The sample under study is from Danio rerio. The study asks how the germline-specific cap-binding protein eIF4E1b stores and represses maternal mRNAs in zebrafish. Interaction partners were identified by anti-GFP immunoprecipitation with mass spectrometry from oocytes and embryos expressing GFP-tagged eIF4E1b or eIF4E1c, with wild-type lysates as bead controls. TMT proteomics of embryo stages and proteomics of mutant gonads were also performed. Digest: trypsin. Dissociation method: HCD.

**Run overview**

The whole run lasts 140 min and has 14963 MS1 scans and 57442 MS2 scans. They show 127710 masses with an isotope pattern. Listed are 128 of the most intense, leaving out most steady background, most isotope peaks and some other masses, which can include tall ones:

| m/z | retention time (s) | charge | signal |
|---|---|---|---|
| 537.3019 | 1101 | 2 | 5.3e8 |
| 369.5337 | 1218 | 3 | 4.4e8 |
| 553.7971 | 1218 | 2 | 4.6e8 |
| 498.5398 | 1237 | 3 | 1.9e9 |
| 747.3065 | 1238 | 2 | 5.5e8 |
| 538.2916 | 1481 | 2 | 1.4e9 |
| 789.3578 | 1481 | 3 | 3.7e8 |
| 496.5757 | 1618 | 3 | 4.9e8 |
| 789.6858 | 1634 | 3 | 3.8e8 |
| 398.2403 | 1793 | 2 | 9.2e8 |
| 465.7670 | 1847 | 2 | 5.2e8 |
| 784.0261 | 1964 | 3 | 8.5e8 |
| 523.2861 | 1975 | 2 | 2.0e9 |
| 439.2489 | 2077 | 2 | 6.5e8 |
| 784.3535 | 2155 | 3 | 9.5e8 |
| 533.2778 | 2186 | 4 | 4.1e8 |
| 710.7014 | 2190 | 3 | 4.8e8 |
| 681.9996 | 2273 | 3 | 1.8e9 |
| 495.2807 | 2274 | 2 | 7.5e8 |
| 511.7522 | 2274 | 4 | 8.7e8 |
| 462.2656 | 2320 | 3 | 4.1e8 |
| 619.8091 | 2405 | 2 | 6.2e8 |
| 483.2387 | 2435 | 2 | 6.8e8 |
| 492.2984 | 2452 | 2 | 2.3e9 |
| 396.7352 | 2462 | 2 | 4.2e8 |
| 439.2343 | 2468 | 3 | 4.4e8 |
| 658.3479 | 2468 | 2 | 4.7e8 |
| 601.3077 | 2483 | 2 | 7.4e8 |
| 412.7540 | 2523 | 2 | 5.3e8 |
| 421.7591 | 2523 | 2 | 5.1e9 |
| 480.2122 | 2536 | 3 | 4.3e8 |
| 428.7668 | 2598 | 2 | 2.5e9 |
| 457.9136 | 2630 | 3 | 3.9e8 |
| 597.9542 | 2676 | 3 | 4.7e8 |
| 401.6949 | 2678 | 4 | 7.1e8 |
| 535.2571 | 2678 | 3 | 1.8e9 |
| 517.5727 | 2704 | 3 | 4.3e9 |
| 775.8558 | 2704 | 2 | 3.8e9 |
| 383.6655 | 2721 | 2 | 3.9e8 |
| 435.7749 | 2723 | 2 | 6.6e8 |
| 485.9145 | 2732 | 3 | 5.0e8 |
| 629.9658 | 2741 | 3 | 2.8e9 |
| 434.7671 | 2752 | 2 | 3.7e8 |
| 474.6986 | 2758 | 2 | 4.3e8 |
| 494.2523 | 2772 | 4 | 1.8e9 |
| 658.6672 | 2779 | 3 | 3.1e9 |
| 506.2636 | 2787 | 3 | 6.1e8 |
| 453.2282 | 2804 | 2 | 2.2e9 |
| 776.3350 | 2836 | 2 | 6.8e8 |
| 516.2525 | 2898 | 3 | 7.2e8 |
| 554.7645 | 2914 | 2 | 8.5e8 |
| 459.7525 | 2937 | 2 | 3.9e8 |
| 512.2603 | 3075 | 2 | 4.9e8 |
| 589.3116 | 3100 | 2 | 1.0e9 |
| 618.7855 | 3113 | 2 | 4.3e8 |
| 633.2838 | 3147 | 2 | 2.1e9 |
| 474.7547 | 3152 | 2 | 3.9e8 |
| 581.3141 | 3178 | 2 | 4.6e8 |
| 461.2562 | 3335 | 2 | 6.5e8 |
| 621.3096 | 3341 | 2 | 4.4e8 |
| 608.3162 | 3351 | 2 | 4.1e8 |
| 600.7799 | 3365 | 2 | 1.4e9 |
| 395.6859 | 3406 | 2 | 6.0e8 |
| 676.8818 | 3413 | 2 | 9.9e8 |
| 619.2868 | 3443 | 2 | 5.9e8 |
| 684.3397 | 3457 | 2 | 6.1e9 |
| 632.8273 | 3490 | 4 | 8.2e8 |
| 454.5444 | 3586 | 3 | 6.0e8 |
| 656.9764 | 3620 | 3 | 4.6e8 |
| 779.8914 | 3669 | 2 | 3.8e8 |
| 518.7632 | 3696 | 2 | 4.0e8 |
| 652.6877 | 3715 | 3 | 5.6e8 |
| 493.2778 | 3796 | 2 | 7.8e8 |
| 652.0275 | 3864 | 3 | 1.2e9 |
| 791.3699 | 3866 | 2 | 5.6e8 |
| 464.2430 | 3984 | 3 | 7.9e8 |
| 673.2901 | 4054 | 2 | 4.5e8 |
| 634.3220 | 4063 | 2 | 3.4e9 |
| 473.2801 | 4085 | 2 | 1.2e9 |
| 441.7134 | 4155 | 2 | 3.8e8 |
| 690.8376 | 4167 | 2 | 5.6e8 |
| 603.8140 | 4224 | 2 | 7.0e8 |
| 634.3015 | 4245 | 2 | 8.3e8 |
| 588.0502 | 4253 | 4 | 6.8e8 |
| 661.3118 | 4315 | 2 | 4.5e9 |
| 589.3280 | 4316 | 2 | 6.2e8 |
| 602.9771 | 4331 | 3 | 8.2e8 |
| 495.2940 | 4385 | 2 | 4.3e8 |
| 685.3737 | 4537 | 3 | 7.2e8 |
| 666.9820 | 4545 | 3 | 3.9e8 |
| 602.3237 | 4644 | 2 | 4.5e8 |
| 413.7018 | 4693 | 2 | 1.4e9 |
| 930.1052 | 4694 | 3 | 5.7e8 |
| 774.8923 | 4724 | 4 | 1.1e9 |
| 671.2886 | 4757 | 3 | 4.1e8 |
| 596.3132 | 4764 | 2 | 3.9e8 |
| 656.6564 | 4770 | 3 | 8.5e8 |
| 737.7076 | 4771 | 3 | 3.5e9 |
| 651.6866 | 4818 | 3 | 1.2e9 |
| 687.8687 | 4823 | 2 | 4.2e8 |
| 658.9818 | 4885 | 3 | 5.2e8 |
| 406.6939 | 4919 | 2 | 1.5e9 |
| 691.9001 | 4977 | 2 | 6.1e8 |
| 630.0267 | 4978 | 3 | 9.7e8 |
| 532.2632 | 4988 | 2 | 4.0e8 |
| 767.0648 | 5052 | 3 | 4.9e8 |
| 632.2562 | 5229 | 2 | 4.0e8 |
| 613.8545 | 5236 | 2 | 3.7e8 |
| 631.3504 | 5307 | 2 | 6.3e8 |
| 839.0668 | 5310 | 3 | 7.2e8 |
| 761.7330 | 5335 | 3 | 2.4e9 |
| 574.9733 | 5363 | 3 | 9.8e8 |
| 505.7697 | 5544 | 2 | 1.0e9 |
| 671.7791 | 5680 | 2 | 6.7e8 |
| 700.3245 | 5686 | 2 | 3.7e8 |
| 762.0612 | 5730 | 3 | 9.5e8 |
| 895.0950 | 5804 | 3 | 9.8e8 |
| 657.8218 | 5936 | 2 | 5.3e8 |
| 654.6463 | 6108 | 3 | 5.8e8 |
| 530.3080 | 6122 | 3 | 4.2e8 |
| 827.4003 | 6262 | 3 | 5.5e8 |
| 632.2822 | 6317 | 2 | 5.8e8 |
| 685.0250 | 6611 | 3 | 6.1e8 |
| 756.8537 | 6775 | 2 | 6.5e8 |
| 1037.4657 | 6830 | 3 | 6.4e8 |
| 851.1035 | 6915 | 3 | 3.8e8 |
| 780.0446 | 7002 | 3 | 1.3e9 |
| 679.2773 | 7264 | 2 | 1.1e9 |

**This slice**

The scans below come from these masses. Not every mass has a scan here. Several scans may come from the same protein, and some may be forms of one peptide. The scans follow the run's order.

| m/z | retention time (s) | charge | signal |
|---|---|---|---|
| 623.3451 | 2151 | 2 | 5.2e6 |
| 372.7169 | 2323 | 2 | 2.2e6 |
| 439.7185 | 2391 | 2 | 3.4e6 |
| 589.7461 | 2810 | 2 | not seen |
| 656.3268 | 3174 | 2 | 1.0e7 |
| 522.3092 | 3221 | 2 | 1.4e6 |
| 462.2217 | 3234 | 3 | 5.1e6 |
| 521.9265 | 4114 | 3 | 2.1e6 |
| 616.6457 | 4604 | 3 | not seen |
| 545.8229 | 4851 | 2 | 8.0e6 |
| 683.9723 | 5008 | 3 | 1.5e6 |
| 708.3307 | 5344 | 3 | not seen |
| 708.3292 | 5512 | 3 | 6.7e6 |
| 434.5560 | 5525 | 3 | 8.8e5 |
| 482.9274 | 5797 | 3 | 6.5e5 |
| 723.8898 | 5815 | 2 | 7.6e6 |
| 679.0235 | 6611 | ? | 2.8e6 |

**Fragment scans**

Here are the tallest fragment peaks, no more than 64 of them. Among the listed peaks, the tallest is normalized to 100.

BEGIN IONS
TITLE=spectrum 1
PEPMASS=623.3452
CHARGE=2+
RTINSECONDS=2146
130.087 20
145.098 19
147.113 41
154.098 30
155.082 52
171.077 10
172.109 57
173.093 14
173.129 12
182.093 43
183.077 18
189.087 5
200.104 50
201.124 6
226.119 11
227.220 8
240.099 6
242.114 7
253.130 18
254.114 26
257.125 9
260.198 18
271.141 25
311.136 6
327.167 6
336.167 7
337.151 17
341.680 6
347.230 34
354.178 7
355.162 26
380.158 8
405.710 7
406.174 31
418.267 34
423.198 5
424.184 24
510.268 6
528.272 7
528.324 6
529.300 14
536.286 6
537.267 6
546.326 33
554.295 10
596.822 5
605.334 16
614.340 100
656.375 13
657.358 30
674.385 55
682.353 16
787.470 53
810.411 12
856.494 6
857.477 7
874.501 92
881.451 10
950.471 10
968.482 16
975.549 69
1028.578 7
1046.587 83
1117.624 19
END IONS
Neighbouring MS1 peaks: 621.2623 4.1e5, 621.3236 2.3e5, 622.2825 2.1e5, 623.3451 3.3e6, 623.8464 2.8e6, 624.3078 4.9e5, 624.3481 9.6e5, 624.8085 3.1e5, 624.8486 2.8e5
Proposed sequence: QAATSLQQASLK
Posterior probability: 0.99
Other candidates: none
From: Stress-70 protein, mitochondrial (hspa9, Q5XJ12)
What each peak is:
147.11 → y1+ +K
260.20 → y2+ +L
347.23 → y3+ +S
418.27 → y4+ +A
546.33 → y5+ +Q
674.39 → y6+ +Q
787.47 → y7+ +L
874.50 → y8+ +S
975.55 → y9+ +T
1046.59 → y10+ +A
1117.62 → y11+ +A
200.10 → b2+ +QA
271.14 → b3+ +A
130.09 → y1-NH3+
529.30 → y5-NH3+
656.38 → y6-H2O+
657.36 → y6-NH3+
856.49 → y8-H2O+
857.48 → y8-NH3+
1028.58 → y10-H2O+
182.09 → b2-H2O+
183.08 → b2-NH3+
253.13 → b3-H2O+
254.11 → b3-NH3+
354.18 → b4-H2O+
355.16 → b4-NH3+
554.30 → b6-H2O+
682.35 → b7-H2O+
810.41 → b8-H2O+
881.45 → b9-H2O+
968.48 → b10-H2O+
172.11 → a2+
614.34 → parent-H2O++
145.10 → int(AT-CO)
155.08 → int(AT-H2O)
171.08 → int(TS-H2O)
173.09 → int(AT)
173.13 → int(SL-CO)
189.09 → int(TS)
201.12 → int(SL)
257.13 → int(QQ)

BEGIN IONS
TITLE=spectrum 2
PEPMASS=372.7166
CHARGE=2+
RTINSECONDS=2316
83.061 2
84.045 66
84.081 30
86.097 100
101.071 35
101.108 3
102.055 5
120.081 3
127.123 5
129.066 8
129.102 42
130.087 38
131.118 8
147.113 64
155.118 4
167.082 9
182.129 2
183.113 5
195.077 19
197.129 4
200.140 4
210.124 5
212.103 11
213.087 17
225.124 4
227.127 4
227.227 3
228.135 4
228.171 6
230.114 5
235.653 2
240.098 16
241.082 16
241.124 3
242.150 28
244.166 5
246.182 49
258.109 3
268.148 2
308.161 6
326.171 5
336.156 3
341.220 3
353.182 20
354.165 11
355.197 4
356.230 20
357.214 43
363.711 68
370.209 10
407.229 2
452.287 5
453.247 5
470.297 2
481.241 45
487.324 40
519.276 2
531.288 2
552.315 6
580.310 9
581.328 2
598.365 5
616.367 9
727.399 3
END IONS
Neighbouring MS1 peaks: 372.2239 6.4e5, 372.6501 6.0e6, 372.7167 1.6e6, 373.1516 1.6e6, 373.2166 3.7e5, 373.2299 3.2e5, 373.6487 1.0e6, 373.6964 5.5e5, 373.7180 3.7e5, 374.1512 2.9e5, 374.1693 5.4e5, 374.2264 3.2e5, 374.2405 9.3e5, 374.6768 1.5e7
Proposed sequence: no confident match

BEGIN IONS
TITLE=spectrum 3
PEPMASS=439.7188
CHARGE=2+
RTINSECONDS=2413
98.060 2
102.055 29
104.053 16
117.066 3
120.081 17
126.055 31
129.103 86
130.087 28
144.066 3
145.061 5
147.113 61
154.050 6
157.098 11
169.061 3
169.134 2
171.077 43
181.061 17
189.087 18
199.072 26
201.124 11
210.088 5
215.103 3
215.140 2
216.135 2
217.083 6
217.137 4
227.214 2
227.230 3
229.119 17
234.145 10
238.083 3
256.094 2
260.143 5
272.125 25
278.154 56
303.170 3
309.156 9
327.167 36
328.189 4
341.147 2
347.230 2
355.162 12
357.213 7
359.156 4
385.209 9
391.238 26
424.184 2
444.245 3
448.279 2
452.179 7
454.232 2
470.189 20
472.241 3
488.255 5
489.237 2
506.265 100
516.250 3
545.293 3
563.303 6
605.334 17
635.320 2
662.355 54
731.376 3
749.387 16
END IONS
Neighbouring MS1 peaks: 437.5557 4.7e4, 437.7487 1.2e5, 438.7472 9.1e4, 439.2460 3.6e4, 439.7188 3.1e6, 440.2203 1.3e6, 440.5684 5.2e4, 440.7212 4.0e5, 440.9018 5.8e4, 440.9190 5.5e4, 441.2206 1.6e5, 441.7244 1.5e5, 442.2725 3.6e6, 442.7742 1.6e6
Proposed sequence: ESGVDLMK
Posterior probability: 0.99
Other candidates: none
From: Stress-70 protein, mitochondrial (hspa9, Q5XJ12)
What each peak is:
147.11 → y1+ +K
278.15 → y2+ +M
391.24 → y3+ +L
506.27 → y4+ +D
605.33 → y5+ +V
303.17 → y5++
662.36 → y6+ +G
749.39 → y7+ +S
217.08 → b2+ +ES
129.10 → y1-H2O+
130.09 → y1-NH3+
260.14 → y2-H2O+
488.26 → y4-H2O+
489.24 → y4-NH3+
731.38 → y7-H2O+
199.07 → b2-H2O+
256.09 → b3-H2O+
355.16 → b4-H2O+
470.19 → b5-H2O+
102.06 → a1+
189.09 → a2+
117.07 → int(SG-CO)
145.06 → int(SG)
157.10 → int(GV)
201.12 → int(DL-CO)
215.10 → int(VD)
229.12 → int(DL)
272.13 → int(GVD)
328.19 → int(VDL)
359.16 → int(SGVD)
385.21 → int(GVDL)
104.05 → immonium M

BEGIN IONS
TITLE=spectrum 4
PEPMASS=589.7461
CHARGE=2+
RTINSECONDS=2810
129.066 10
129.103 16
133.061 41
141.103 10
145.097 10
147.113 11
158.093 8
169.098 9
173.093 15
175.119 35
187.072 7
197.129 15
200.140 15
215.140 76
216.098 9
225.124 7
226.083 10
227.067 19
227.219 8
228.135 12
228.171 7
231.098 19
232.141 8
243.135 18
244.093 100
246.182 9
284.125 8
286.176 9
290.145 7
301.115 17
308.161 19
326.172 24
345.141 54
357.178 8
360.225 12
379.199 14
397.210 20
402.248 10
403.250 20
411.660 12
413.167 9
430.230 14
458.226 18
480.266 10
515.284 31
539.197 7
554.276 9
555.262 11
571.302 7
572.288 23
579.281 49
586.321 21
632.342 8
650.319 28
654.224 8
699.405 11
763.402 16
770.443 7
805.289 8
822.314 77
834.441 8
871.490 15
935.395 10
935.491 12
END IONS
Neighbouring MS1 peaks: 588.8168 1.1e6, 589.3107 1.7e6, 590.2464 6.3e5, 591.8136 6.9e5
Proposed sequence: DQLPADEC[+45.9877]NK
Posterior probability: 0.90
Other candidates: none
From: Stress-70 protein, mitochondrial (hspa9, Q5XJ12)
What each peak is:
147.11 → y1+ +K
539.20 → y4+ +EC[+45.9877]N
654.22 → y5+ +D
822.31 → y7+ +PA
411.66 → y7++
935.40 → y8+ +L
244.09 → b2+ +DQ
357.18 → b3+ +L
129.10 → y1-H2O+
805.29 → y7-NH3+
226.08 → b2-H2O+
227.07 → b2-NH3+
216.10 → a2+
284.13 → int(PAD)
397.21 → int(LPAD)
413.17 → int(PADE)

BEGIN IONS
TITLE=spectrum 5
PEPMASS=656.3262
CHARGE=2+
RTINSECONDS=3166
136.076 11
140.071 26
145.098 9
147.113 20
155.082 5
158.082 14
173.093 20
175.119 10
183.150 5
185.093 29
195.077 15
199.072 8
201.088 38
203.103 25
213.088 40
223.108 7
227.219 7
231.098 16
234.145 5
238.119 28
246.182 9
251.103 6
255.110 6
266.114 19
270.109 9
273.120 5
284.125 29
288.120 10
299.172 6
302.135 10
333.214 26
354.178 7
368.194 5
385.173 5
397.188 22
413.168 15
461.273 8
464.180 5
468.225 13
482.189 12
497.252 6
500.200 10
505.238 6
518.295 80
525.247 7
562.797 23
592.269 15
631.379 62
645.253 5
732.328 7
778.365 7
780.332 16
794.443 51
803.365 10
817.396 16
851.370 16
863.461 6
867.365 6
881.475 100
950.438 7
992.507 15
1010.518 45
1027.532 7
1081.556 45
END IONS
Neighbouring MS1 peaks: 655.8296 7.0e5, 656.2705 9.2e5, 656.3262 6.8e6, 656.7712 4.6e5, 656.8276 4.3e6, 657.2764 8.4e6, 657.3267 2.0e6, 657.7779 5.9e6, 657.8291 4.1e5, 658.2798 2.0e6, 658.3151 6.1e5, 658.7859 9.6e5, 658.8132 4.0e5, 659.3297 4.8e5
Proposed sequence: ETAESYLGQSVK
Posterior probability: 0.99
Other candidates: none
From: Stress-70 protein, mitochondrial (hspa9, Q5XJ12)
What each peak is:
147.11 → y1+ +K
246.18 → y2+ +V
333.21 → y3+ +S
461.27 → y4+ +Q
518.30 → y5+ +G
631.38 → y6+ +L
794.44 → y7+ +Y
881.48 → y8+ +S
1010.52 → y9+ +E
1081.56 → y10+ +A
231.10 → b2+ +ET
302.14 → b3+ +A
863.46 → y8-H2O+
992.51 → y9-H2O+
497.25 → y9-NH3++
213.09 → b2-H2O+
284.13 → b3-H2O+
413.17 → b4-H2O+
500.20 → b5-H2O+
203.10 → a2+
145.10 → int(TA-CO)
155.08 → int(TA-H2O)
173.09 → int(TA)
201.09 → int(AE)
223.11 → int(SY-CO)
251.10 → int(SY)
255.11 → int(GQS-H2O)
270.11 → int(AES-H2O)
273.12 → int(GQS)
288.12 → int(AES)
299.17 → int(LGQ)
136.08 → immonium Y

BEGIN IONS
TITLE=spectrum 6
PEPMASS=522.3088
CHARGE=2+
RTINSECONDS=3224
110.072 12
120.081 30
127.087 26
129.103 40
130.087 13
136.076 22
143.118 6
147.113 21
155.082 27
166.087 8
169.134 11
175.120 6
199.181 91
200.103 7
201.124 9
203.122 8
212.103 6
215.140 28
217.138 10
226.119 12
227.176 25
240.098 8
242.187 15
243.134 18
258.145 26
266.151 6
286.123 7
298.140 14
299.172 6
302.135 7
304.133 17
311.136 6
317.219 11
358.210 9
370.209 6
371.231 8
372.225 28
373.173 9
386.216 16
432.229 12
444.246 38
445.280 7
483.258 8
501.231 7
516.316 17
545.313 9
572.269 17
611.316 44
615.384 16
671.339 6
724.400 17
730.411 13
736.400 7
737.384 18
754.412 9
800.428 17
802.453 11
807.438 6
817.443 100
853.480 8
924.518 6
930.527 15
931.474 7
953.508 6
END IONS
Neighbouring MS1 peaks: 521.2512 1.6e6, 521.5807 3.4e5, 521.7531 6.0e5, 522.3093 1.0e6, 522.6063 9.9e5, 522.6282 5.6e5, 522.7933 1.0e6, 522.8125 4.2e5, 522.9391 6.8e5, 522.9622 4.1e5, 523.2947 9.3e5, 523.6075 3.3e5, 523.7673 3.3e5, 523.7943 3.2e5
Proposed sequence: LLSDVAQAVK
Posterior probability: 0.99
Other candidates: none
From: Protein disulfide-isomerase A5 (pdia5, A8WG75)
What each peak is:
147.11 → y1+ +K
317.22 → y3+ +AV
445.28 → y4+ +Q
516.32 → y5+ +A
615.38 → y6+ +V
730.41 → y7+ +D
817.44 → y8+ +S
930.53 → y9+ +L
227.18 → b2+ +LL
129.10 → y1-H2O+
130.09 → y1-NH3+
199.18 → a2+
299.17 → int(VAQ)
302.14 → int(SDV)
370.21 → int(VAQA)
373.17 → int(SDVA)

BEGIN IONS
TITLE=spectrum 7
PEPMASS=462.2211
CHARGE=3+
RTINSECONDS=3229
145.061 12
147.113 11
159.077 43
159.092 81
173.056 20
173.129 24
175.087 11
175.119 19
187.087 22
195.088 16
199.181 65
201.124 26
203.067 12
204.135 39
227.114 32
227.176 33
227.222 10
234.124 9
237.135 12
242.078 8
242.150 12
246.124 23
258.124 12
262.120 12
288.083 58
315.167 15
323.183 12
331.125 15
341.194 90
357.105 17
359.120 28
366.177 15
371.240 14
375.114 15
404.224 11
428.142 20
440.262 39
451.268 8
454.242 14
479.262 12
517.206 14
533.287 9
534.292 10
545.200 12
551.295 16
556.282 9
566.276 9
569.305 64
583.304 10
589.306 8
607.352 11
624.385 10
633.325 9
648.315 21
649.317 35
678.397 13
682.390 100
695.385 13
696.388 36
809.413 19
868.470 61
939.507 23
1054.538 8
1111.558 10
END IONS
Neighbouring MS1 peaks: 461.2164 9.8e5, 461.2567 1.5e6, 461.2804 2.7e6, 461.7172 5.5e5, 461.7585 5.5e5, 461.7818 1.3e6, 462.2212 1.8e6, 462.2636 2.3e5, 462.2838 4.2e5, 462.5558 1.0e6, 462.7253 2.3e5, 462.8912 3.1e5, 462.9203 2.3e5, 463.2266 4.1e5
Proposed sequence: ASN(deam)GDAWLEVHGK
Posterior probability: 0.98
Other candidates: none
From: Stress-70 protein, mitochondrial (hspa9, Q5XJ12)
What each peak is:
147.11 → y1+ +K
204.14 → y2+ +G
341.19 → y3+ +H
440.26 → y4+ +V
569.31 → y5+ +E
682.39 → y6+ +L
868.47 → y7+ +W
939.51 → y8+ +A
1054.54 → y9+ +D
1111.56 → y10+ +G
556.28 → y10++
159.08 → b2+ +AS
331.13 → b4+ +N(deam)G
323.18 → y3-H2O+
551.30 → y5-H2O+
428.14 → b5-H2O+
145.06 → int(N(deam)G-CO)
173.06 → int(N(deam)G)
195.09 → int(HG)
203.07 → int(SN(deam))
237.14 → int(VH)
258.12 → int(AW)
288.08 → int(N(deam)GD)
359.12 → int(N(deam)GDA)
366.18 → int(EVH)
375.11 → int(SN(deam)GD)
479.26 → int(LEVH)
159.09 → immonium W

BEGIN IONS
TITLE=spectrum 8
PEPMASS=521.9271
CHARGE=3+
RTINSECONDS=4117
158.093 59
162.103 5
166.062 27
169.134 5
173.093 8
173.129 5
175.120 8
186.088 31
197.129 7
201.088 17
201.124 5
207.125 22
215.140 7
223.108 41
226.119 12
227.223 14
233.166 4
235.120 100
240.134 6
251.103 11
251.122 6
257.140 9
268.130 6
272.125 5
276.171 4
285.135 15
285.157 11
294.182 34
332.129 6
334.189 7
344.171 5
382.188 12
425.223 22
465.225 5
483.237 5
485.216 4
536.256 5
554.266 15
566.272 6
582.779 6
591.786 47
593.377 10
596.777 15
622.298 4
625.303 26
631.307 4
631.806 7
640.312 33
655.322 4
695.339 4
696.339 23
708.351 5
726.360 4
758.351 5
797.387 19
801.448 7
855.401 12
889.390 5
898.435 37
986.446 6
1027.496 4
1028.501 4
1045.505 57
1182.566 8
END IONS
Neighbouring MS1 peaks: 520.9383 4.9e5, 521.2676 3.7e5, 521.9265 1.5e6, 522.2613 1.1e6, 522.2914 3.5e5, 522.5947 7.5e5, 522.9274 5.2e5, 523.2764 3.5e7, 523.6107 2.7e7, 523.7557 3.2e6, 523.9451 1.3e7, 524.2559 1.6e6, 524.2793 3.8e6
Proposed sequence: NAVPHFTTAAEMFK
Posterior probability: 0.99
Other candidates: none
From: Protein disulfide-isomerase A5 (pdia5, A8WG75)
What each peak is:
294.18 → y2+ +FK
425.22 → y3+ +M
554.27 → y4+ +E
625.30 → y5+ +A
696.34 → y6+ +A
797.39 → y7+ +T
898.44 → y8+ +T
1045.51 → y9+ +F
1182.57 → y10+ +H
591.79 → y10++
640.31 → y11++ +P
186.09 → b2+ +NA
285.16 → b3+ +V
276.17 → y2-H2O+
536.26 → y4-H2O+
1027.50 → y9-H2O+
582.78 → y10-H2O++
631.31 → y11-H2O++
268.13 → b3-NH3+
158.09 → a2+
169.13 → int(VP-CO)
173.09 → int(TA)
197.13 → int(VP)
201.09 → int(AE)
207.13 → int(PH-CO)
235.12 → int(PH)
257.14 → int(HF-CO)
272.13 → int(AAE)
285.14 → int(HF)
332.13 → int(AEM)
334.19 → int(VPH)
382.19 → int(PHF)
483.24 → int(PHFT)
655.32 → int(PHFTTA)
1028.50 → y9-H2O+ 13C

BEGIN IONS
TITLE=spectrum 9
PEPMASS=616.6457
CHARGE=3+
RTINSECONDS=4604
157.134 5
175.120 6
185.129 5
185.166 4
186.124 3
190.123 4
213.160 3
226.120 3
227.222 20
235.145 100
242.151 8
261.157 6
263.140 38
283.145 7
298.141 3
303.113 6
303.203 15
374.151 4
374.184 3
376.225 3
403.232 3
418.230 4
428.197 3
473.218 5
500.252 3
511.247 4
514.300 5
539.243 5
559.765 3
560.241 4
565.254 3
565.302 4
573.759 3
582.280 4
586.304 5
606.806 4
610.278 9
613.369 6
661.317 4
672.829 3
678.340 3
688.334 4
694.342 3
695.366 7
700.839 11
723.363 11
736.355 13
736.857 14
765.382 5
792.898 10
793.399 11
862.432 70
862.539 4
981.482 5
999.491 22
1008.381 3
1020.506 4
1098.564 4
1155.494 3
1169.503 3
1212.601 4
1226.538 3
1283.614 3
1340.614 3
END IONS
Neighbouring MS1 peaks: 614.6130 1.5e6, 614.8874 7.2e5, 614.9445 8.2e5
Proposed sequence: YVLAGMNVHPAEFDGVK isolated at M+1
Posterior probability: 0.99
Other candidates: none
From: Protein disulfide-isomerase A5 (pdia5, A8WG75)
What each peak is:
303.20 → y3+ +GVK
418.23 → y4+ +D
565.30 → y5+ +F
694.34 → y6+ +E
765.38 → y7+ +A
862.43 → y8+ +P
999.49 → y9+ +H
500.25 → y9++
1098.56 → y10+ +V
1212.60 → y11+ +N
606.81 → y11++
700.84 → y13++ +GM
736.36 → y14++ +A
792.90 → y15++ +L
263.14 → b2+ +YV
376.23 → b3+ +L
374.18 → y7-H2O++
981.48 → y9-H2O+
235.15 → a2+
157.13 → int(LA-CO)
185.13 → int(LA)
185.17 → int(VL-CO)
213.16 → int(VL)
242.15 → int(LAG)
298.14 → int(PAE)
303.11 → int(GMN)
374.15 → int(AGMN)
560.24 → int(PAEFD)
736.86 → y14++ 13C
793.40 → y15++ 13C

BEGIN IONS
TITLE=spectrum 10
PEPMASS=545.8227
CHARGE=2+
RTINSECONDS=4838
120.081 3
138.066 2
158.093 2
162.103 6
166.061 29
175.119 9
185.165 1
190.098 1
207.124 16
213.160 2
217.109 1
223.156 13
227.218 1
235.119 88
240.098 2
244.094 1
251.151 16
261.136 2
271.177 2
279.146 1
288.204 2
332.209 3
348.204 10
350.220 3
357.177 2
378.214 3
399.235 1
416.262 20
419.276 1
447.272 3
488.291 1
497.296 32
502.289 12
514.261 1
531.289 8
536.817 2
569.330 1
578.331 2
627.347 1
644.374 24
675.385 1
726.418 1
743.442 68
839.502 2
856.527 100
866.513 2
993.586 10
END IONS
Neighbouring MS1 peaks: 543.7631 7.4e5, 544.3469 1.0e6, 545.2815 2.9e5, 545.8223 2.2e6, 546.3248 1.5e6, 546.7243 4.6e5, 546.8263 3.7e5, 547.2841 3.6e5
Proposed sequence: ELRLYQLR
Posterior probability: 0.65
Other candidates: none
From: Proteasome subunit beta 5tb (psmb11b, H1ACM0), if the peptide is right
What each peak is:
175.12 → y1+ +R
288.20 → y2+ +L
416.26 → y3+ +Q
399.24 → b3+ +ELR
675.39 → b5+ +LY
158.09 → y1-NH3+
271.18 → y2-NH3+
536.82 → parent-H2O++

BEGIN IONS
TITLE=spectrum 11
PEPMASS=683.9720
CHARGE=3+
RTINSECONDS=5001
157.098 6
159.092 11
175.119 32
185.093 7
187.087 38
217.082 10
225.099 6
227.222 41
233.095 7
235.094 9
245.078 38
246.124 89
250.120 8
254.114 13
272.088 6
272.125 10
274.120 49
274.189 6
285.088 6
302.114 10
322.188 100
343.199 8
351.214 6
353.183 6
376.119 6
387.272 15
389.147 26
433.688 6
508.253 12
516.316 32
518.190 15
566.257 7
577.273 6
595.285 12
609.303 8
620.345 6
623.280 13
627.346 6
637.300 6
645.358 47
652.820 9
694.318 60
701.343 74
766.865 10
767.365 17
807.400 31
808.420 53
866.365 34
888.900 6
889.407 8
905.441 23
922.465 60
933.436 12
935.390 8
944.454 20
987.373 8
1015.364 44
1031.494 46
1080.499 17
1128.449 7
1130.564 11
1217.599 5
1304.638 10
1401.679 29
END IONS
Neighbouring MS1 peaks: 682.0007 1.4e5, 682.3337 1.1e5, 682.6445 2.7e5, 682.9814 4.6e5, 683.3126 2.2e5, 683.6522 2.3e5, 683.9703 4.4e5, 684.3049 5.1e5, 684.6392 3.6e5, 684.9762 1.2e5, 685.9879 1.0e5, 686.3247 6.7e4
Proposed sequence: SWDEMPSSVSHLGAEDFR
Posterior probability: 0.99
Other candidates: none
From: Protein disulfide-isomerase A5 (pdia5, A8WG75)
What each peak is:
175.12 → y1+ +R
322.19 → y2+ +F
566.26 → y4+ +ED
637.30 → y5+ +A
694.32 → y6+ +G
807.40 → y7+ +L
944.45 → y8+ +H
1031.49 → y9+ +S
1130.56 → y10+ +V
1217.60 → y11+ +S
609.30 → y11++
1304.64 → y12+ +S
652.82 → y12++
1401.68 → y13+ +P
701.34 → y13++
766.87 → y14++ +M
888.90 → y16++ +DE
274.12 → b2+ +SW
389.15 → b3+ +D
518.19 → b4+ +E
246.12 → a2+
157.10 → int(PS-CO)
185.09 → int(PS)
217.08 → int(DE-CO)
225.10 → int(SH)
245.08 → int(DE)
254.11 → int(PSS-H2O)
272.13 → int(PSS)
302.11 → int(WD)
376.12 → int(DEM)
595.29 → int(PSSVSH)
159.09 → immonium W
767.37 → y14++ 13C
889.41 → y16++ 13C

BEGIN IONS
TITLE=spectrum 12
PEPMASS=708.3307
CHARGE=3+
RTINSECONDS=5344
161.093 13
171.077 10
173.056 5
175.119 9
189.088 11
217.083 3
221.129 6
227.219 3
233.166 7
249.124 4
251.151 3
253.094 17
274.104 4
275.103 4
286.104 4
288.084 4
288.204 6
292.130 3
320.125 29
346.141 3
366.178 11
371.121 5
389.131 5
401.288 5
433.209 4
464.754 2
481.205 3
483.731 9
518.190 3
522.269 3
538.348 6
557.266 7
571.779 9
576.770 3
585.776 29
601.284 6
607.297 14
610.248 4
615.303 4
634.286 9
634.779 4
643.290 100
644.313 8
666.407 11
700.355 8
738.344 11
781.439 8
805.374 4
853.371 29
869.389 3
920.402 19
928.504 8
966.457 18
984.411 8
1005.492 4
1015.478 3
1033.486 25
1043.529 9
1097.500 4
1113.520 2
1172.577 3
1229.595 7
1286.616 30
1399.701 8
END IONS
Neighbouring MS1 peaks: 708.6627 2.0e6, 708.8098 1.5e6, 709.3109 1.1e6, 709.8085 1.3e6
Proposed sequence: STN(deam)GDTFLGGEDFDQHLLR
Posterior probability: 0.95
Other candidates: none
From: Stress-70 protein, mitochondrial (hspa9, Q5XJ12)
What each peak is:
175.12 → y1+ +R
288.20 → y2+ +L
401.29 → y3+ +L
538.35 → y4+ +H
666.41 → y5+ +Q
781.44 → y6+ +D
928.50 → y7+ +F
464.75 → y7++
1043.53 → y8+ +D
522.27 → y8++
1172.58 → y9+ +E
1229.60 → y10+ +G
615.30 → y10++
1286.62 → y11+ +G
1399.70 → y12+ +L
700.36 → y12++
607.30 → y16+++
189.09 → b2+ +ST
171.08 → b2-H2O+
286.10 → b3-H2O+
161.09 → a2+
274.10 → int(TN(deam)G)
288.08 → int(N(deam)GD)
389.13 → int(TN(deam)GD)

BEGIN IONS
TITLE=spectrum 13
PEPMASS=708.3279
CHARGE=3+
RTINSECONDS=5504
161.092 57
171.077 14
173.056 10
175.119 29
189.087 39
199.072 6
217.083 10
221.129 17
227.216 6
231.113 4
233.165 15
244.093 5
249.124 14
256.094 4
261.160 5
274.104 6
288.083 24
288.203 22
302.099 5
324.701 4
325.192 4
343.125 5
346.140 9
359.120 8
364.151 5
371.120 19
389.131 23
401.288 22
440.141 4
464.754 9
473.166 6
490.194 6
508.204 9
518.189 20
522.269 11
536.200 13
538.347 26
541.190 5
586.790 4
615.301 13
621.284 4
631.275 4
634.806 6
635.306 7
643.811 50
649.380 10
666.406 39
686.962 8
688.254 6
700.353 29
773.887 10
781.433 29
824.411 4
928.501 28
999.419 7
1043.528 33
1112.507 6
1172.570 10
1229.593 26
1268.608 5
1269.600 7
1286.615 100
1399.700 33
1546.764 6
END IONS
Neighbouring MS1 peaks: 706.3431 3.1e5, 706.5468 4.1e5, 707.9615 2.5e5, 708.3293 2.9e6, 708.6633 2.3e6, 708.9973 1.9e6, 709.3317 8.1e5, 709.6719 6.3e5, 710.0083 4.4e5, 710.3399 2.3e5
Same precursor as scan 12, but 3 min later. The peaks in common include that scan's y8+, y8++, y9+, y10+, y10++, y11+, y12+ and y12++.
Proposed sequence: STN(deam)GDTFLGGEDFDQHLLR
Posterior probability: 0.95
Other candidates: none
From: Stress-70 protein, mitochondrial (hspa9, Q5XJ12)
What each peak is:
175.12 → y1+ +R
288.20 → y2+ +L
401.29 → y3+ +L
538.35 → y4+ +H
666.41 → y5+ +Q
781.43 → y6+ +D
928.50 → y7+ +F
464.75 → y7++
1043.53 → y8+ +D
522.27 → y8++
1172.57 → y9+ +E
586.79 → y9++
1229.59 → y10+ +G
615.30 → y10++
1286.62 → y11+ +G
643.81 → y11++
1399.70 → y12+ +L
700.35 → y12++
1546.76 → y13+ +F
773.89 → y13++
824.41 → y14++ +T
189.09 → b2+ +ST
261.16 → y4-NH3++
649.38 → y5-NH3+
325.19 → y5-NH3++
1268.61 → y11-H2O+
634.81 → y11-H2O++
171.08 → b2-H2O+
343.13 → b4-H2O+
161.09 → a2+
173.06 → int(N(deam)G)
199.07 → int(TN(deam)-H2O)
217.08 → int(TN(deam))
221.13 → int(TF-CO)
231.11 → int(TF-H2O)
244.09 → int(DQ)
249.12 → int(TF)
256.09 → int(TN(deam)G-H2O)
274.10 → int(TN(deam)G)
288.08 → int(N(deam)GD)
302.10 → int(GED)
346.14 → int(DTF-H2O)
359.12 → int(GGED)
364.15 → int(DTF)
389.13 → int(TN(deam)GD)
635.31 → y11-H2O++ 13C

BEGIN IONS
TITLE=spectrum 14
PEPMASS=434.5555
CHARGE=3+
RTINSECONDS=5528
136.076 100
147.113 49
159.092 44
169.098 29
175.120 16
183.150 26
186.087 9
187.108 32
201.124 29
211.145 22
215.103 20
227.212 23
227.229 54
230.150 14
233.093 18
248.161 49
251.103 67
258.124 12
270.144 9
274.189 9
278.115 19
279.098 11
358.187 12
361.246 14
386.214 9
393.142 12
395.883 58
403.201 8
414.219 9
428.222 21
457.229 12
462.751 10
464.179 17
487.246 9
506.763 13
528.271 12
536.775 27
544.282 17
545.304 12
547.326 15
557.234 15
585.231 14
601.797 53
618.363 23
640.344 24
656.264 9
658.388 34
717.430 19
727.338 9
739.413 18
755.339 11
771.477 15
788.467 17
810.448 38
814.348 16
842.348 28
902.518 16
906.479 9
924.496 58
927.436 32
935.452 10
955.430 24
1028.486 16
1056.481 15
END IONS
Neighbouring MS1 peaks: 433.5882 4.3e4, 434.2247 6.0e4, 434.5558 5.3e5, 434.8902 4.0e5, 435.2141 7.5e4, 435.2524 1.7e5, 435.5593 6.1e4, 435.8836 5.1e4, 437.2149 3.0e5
Proposed sequence: no reliable match

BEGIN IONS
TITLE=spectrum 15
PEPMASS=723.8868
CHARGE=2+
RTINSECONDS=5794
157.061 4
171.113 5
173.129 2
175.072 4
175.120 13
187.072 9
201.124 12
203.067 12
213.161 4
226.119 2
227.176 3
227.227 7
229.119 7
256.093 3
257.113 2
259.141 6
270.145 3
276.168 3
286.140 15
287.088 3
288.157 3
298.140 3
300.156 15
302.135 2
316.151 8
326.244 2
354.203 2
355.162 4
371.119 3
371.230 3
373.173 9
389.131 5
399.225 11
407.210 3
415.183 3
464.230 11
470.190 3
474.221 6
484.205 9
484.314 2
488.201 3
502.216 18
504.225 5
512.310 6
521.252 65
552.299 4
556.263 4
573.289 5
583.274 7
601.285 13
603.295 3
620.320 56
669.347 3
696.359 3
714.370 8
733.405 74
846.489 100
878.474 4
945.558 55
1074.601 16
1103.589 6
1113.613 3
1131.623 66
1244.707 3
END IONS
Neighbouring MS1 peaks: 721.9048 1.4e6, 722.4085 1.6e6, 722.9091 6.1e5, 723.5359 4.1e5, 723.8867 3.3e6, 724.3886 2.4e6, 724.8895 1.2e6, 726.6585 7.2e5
Proposed sequence: SDIGEVLLVGGMTR
Posterior probability: 0.99
Other candidates: none
From: Stress-70 protein, mitochondrial (hspa9, Q5XJ12)
What each peak is:
175.12 → y1+ +R
276.17 → y2+ +T
407.21 → y3+ +M
464.23 → y4+ +G
521.25 → y5+ +G
620.32 → y6+ +V
733.41 → y7+ +L
846.49 → y8+ +L
945.56 → y9+ +V
1074.60 → y10+ +E
1131.62 → y11+ +G
1244.71 → y12+ +I
203.07 → b2+ +SD
316.15 → b3+ +I
373.17 → b4+ +G
502.22 → b5+ +E
601.29 → b6+ +V
714.37 → b7+ +L
259.14 → y2-NH3+
504.23 → y5-NH3+
603.30 → y6-NH3+
1113.61 → y11-H2O+
298.14 → b3-H2O+
355.16 → b4-H2O+
484.21 → b5-H2O+
583.27 → b6-H2O+
696.36 → b7-H2O+
175.07 → a2+
288.16 → a3+
474.22 → a5+
573.29 → a6+
171.11 → int(IG)
187.07 → int(GE)
201.12 → int(DI-CO)
213.16 → int(VL)
227.18 → int(LL)
229.12 → int(DI)
286.14 → int(DIG)
300.16 → int(IGE)
326.24 → int(VLL)
399.23 → int(IGEV)
415.18 → int(DIGE)

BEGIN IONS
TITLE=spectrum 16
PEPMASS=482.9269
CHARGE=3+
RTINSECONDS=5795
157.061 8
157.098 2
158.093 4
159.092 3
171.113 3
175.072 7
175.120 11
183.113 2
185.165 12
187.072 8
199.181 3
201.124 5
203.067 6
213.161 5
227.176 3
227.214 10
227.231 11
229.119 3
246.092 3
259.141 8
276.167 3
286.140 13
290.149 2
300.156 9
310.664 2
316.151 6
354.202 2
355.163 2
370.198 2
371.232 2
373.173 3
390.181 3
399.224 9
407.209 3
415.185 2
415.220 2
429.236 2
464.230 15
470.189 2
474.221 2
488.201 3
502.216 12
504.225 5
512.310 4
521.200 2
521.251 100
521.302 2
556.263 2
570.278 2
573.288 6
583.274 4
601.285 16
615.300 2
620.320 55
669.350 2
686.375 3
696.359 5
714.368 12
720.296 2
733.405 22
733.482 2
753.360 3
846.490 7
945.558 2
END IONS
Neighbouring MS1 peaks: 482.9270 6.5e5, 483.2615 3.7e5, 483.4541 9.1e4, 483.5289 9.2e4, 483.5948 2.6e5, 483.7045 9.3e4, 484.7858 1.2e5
The same neutral mass as scan 15, at another charge and at about the same time. Recurring here: scan 15's y2+, y3+, y4+, y5+, y6+, y7+, y8+ and y9+.
Proposed sequence: SDIGEVLLVGGMTR
Posterior probability: 0.99
Other candidates: none
From: Stress-70 protein, mitochondrial (hspa9, Q5XJ12)
What each peak is:
175.12 → y1+ +R
276.17 → y2+ +T
407.21 → y3+ +M
464.23 → y4+ +G
521.25 → y5+ +G
620.32 → y6+ +V
310.66 → y6++
733.41 → y7+ +L
846.49 → y8+ +L
945.56 → y9+ +V
203.07 → b2+ +SD
316.15 → b3+ +I
373.17 → b4+ +G
502.22 → b5+ +E
601.29 → b6+ +V
714.37 → b7+ +L
158.09 → y1-NH3+
259.14 → y2-NH3+
390.18 → y3-NH3+
504.23 → y5-NH3+
355.16 → b4-H2O+
583.27 → b6-H2O+
696.36 → b7-H2O+
175.07 → a2+
474.22 → a5+
573.29 → a6+
686.38 → a7+
157.10 → int(VG)
171.11 → int(IG)
185.17 → int(VL-CO)
187.07 → int(GE)
199.18 → int(LL-CO)
201.12 → int(DI-CO)
213.16 → int(VL)
227.18 → int(LL)
229.12 → int(DI)
246.09 → int(GGM)
286.14 → int(DIG)
300.16 → int(IGE)
399.22 → int(IGEV)
415.19 → int(DIGE)

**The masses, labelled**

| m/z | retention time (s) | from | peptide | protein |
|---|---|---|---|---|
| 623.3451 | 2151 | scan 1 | QAATSLQQASLK | hspa9 |
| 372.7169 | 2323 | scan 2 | unknown | - |
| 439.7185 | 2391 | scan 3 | ESGVDLMK | hspa9 |
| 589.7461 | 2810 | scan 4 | DQLPADEC[+45.9877]NK | hspa9 |
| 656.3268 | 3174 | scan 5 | ETAESYLGQSVK | hspa9 |
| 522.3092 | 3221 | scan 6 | LLSDVAQAVK | pdia5 |
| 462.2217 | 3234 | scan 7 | ASN(deam)GDAWLEVHGK | hspa9 |
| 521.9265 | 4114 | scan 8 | NAVPHFTTAAEMFK | pdia5 |
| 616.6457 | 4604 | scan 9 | YVLAGMNVHPAEFDGVK isolated at M+1 | pdia5 |
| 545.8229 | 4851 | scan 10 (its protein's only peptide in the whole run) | ELRLYQLR (uncertain) | psmb11b, if the peptide is right (rests on one peptide) |
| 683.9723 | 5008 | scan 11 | SWDEMPSSVSHLGAEDFR | pdia5 |
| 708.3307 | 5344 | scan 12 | STN(deam)GDTFLGGEDFDQHLLR | hspa9 |
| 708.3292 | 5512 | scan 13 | STN(deam)GDTFLGGEDFDQHLLR | hspa9 |
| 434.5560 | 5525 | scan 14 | unknown | - |
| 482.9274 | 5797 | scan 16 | SDIGEVLLVGGMTR | hspa9 |
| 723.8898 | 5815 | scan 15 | SDIGEVLLVGGMTR | hspa9 |
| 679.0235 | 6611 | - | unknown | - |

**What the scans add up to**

- Scans 1, 3, 4, 5, 7, 12, 13, 15 and 16: 7 peptides of Stress-70 protein, mitochondrial (hspa9, Q5XJ12). These scans cover residues 150-162, 179-190, 269-287, 296-303, 381-394, 604-613 and 638-649 of its 682 residues.
- Scans 6, 8, 9 and 11: 4 peptides of Protein disulfide-isomerase A5 (pdia5, A8WG75). These scans cover residues 74-83, 211-227, 400-417 and 440-453 of its 528 residues.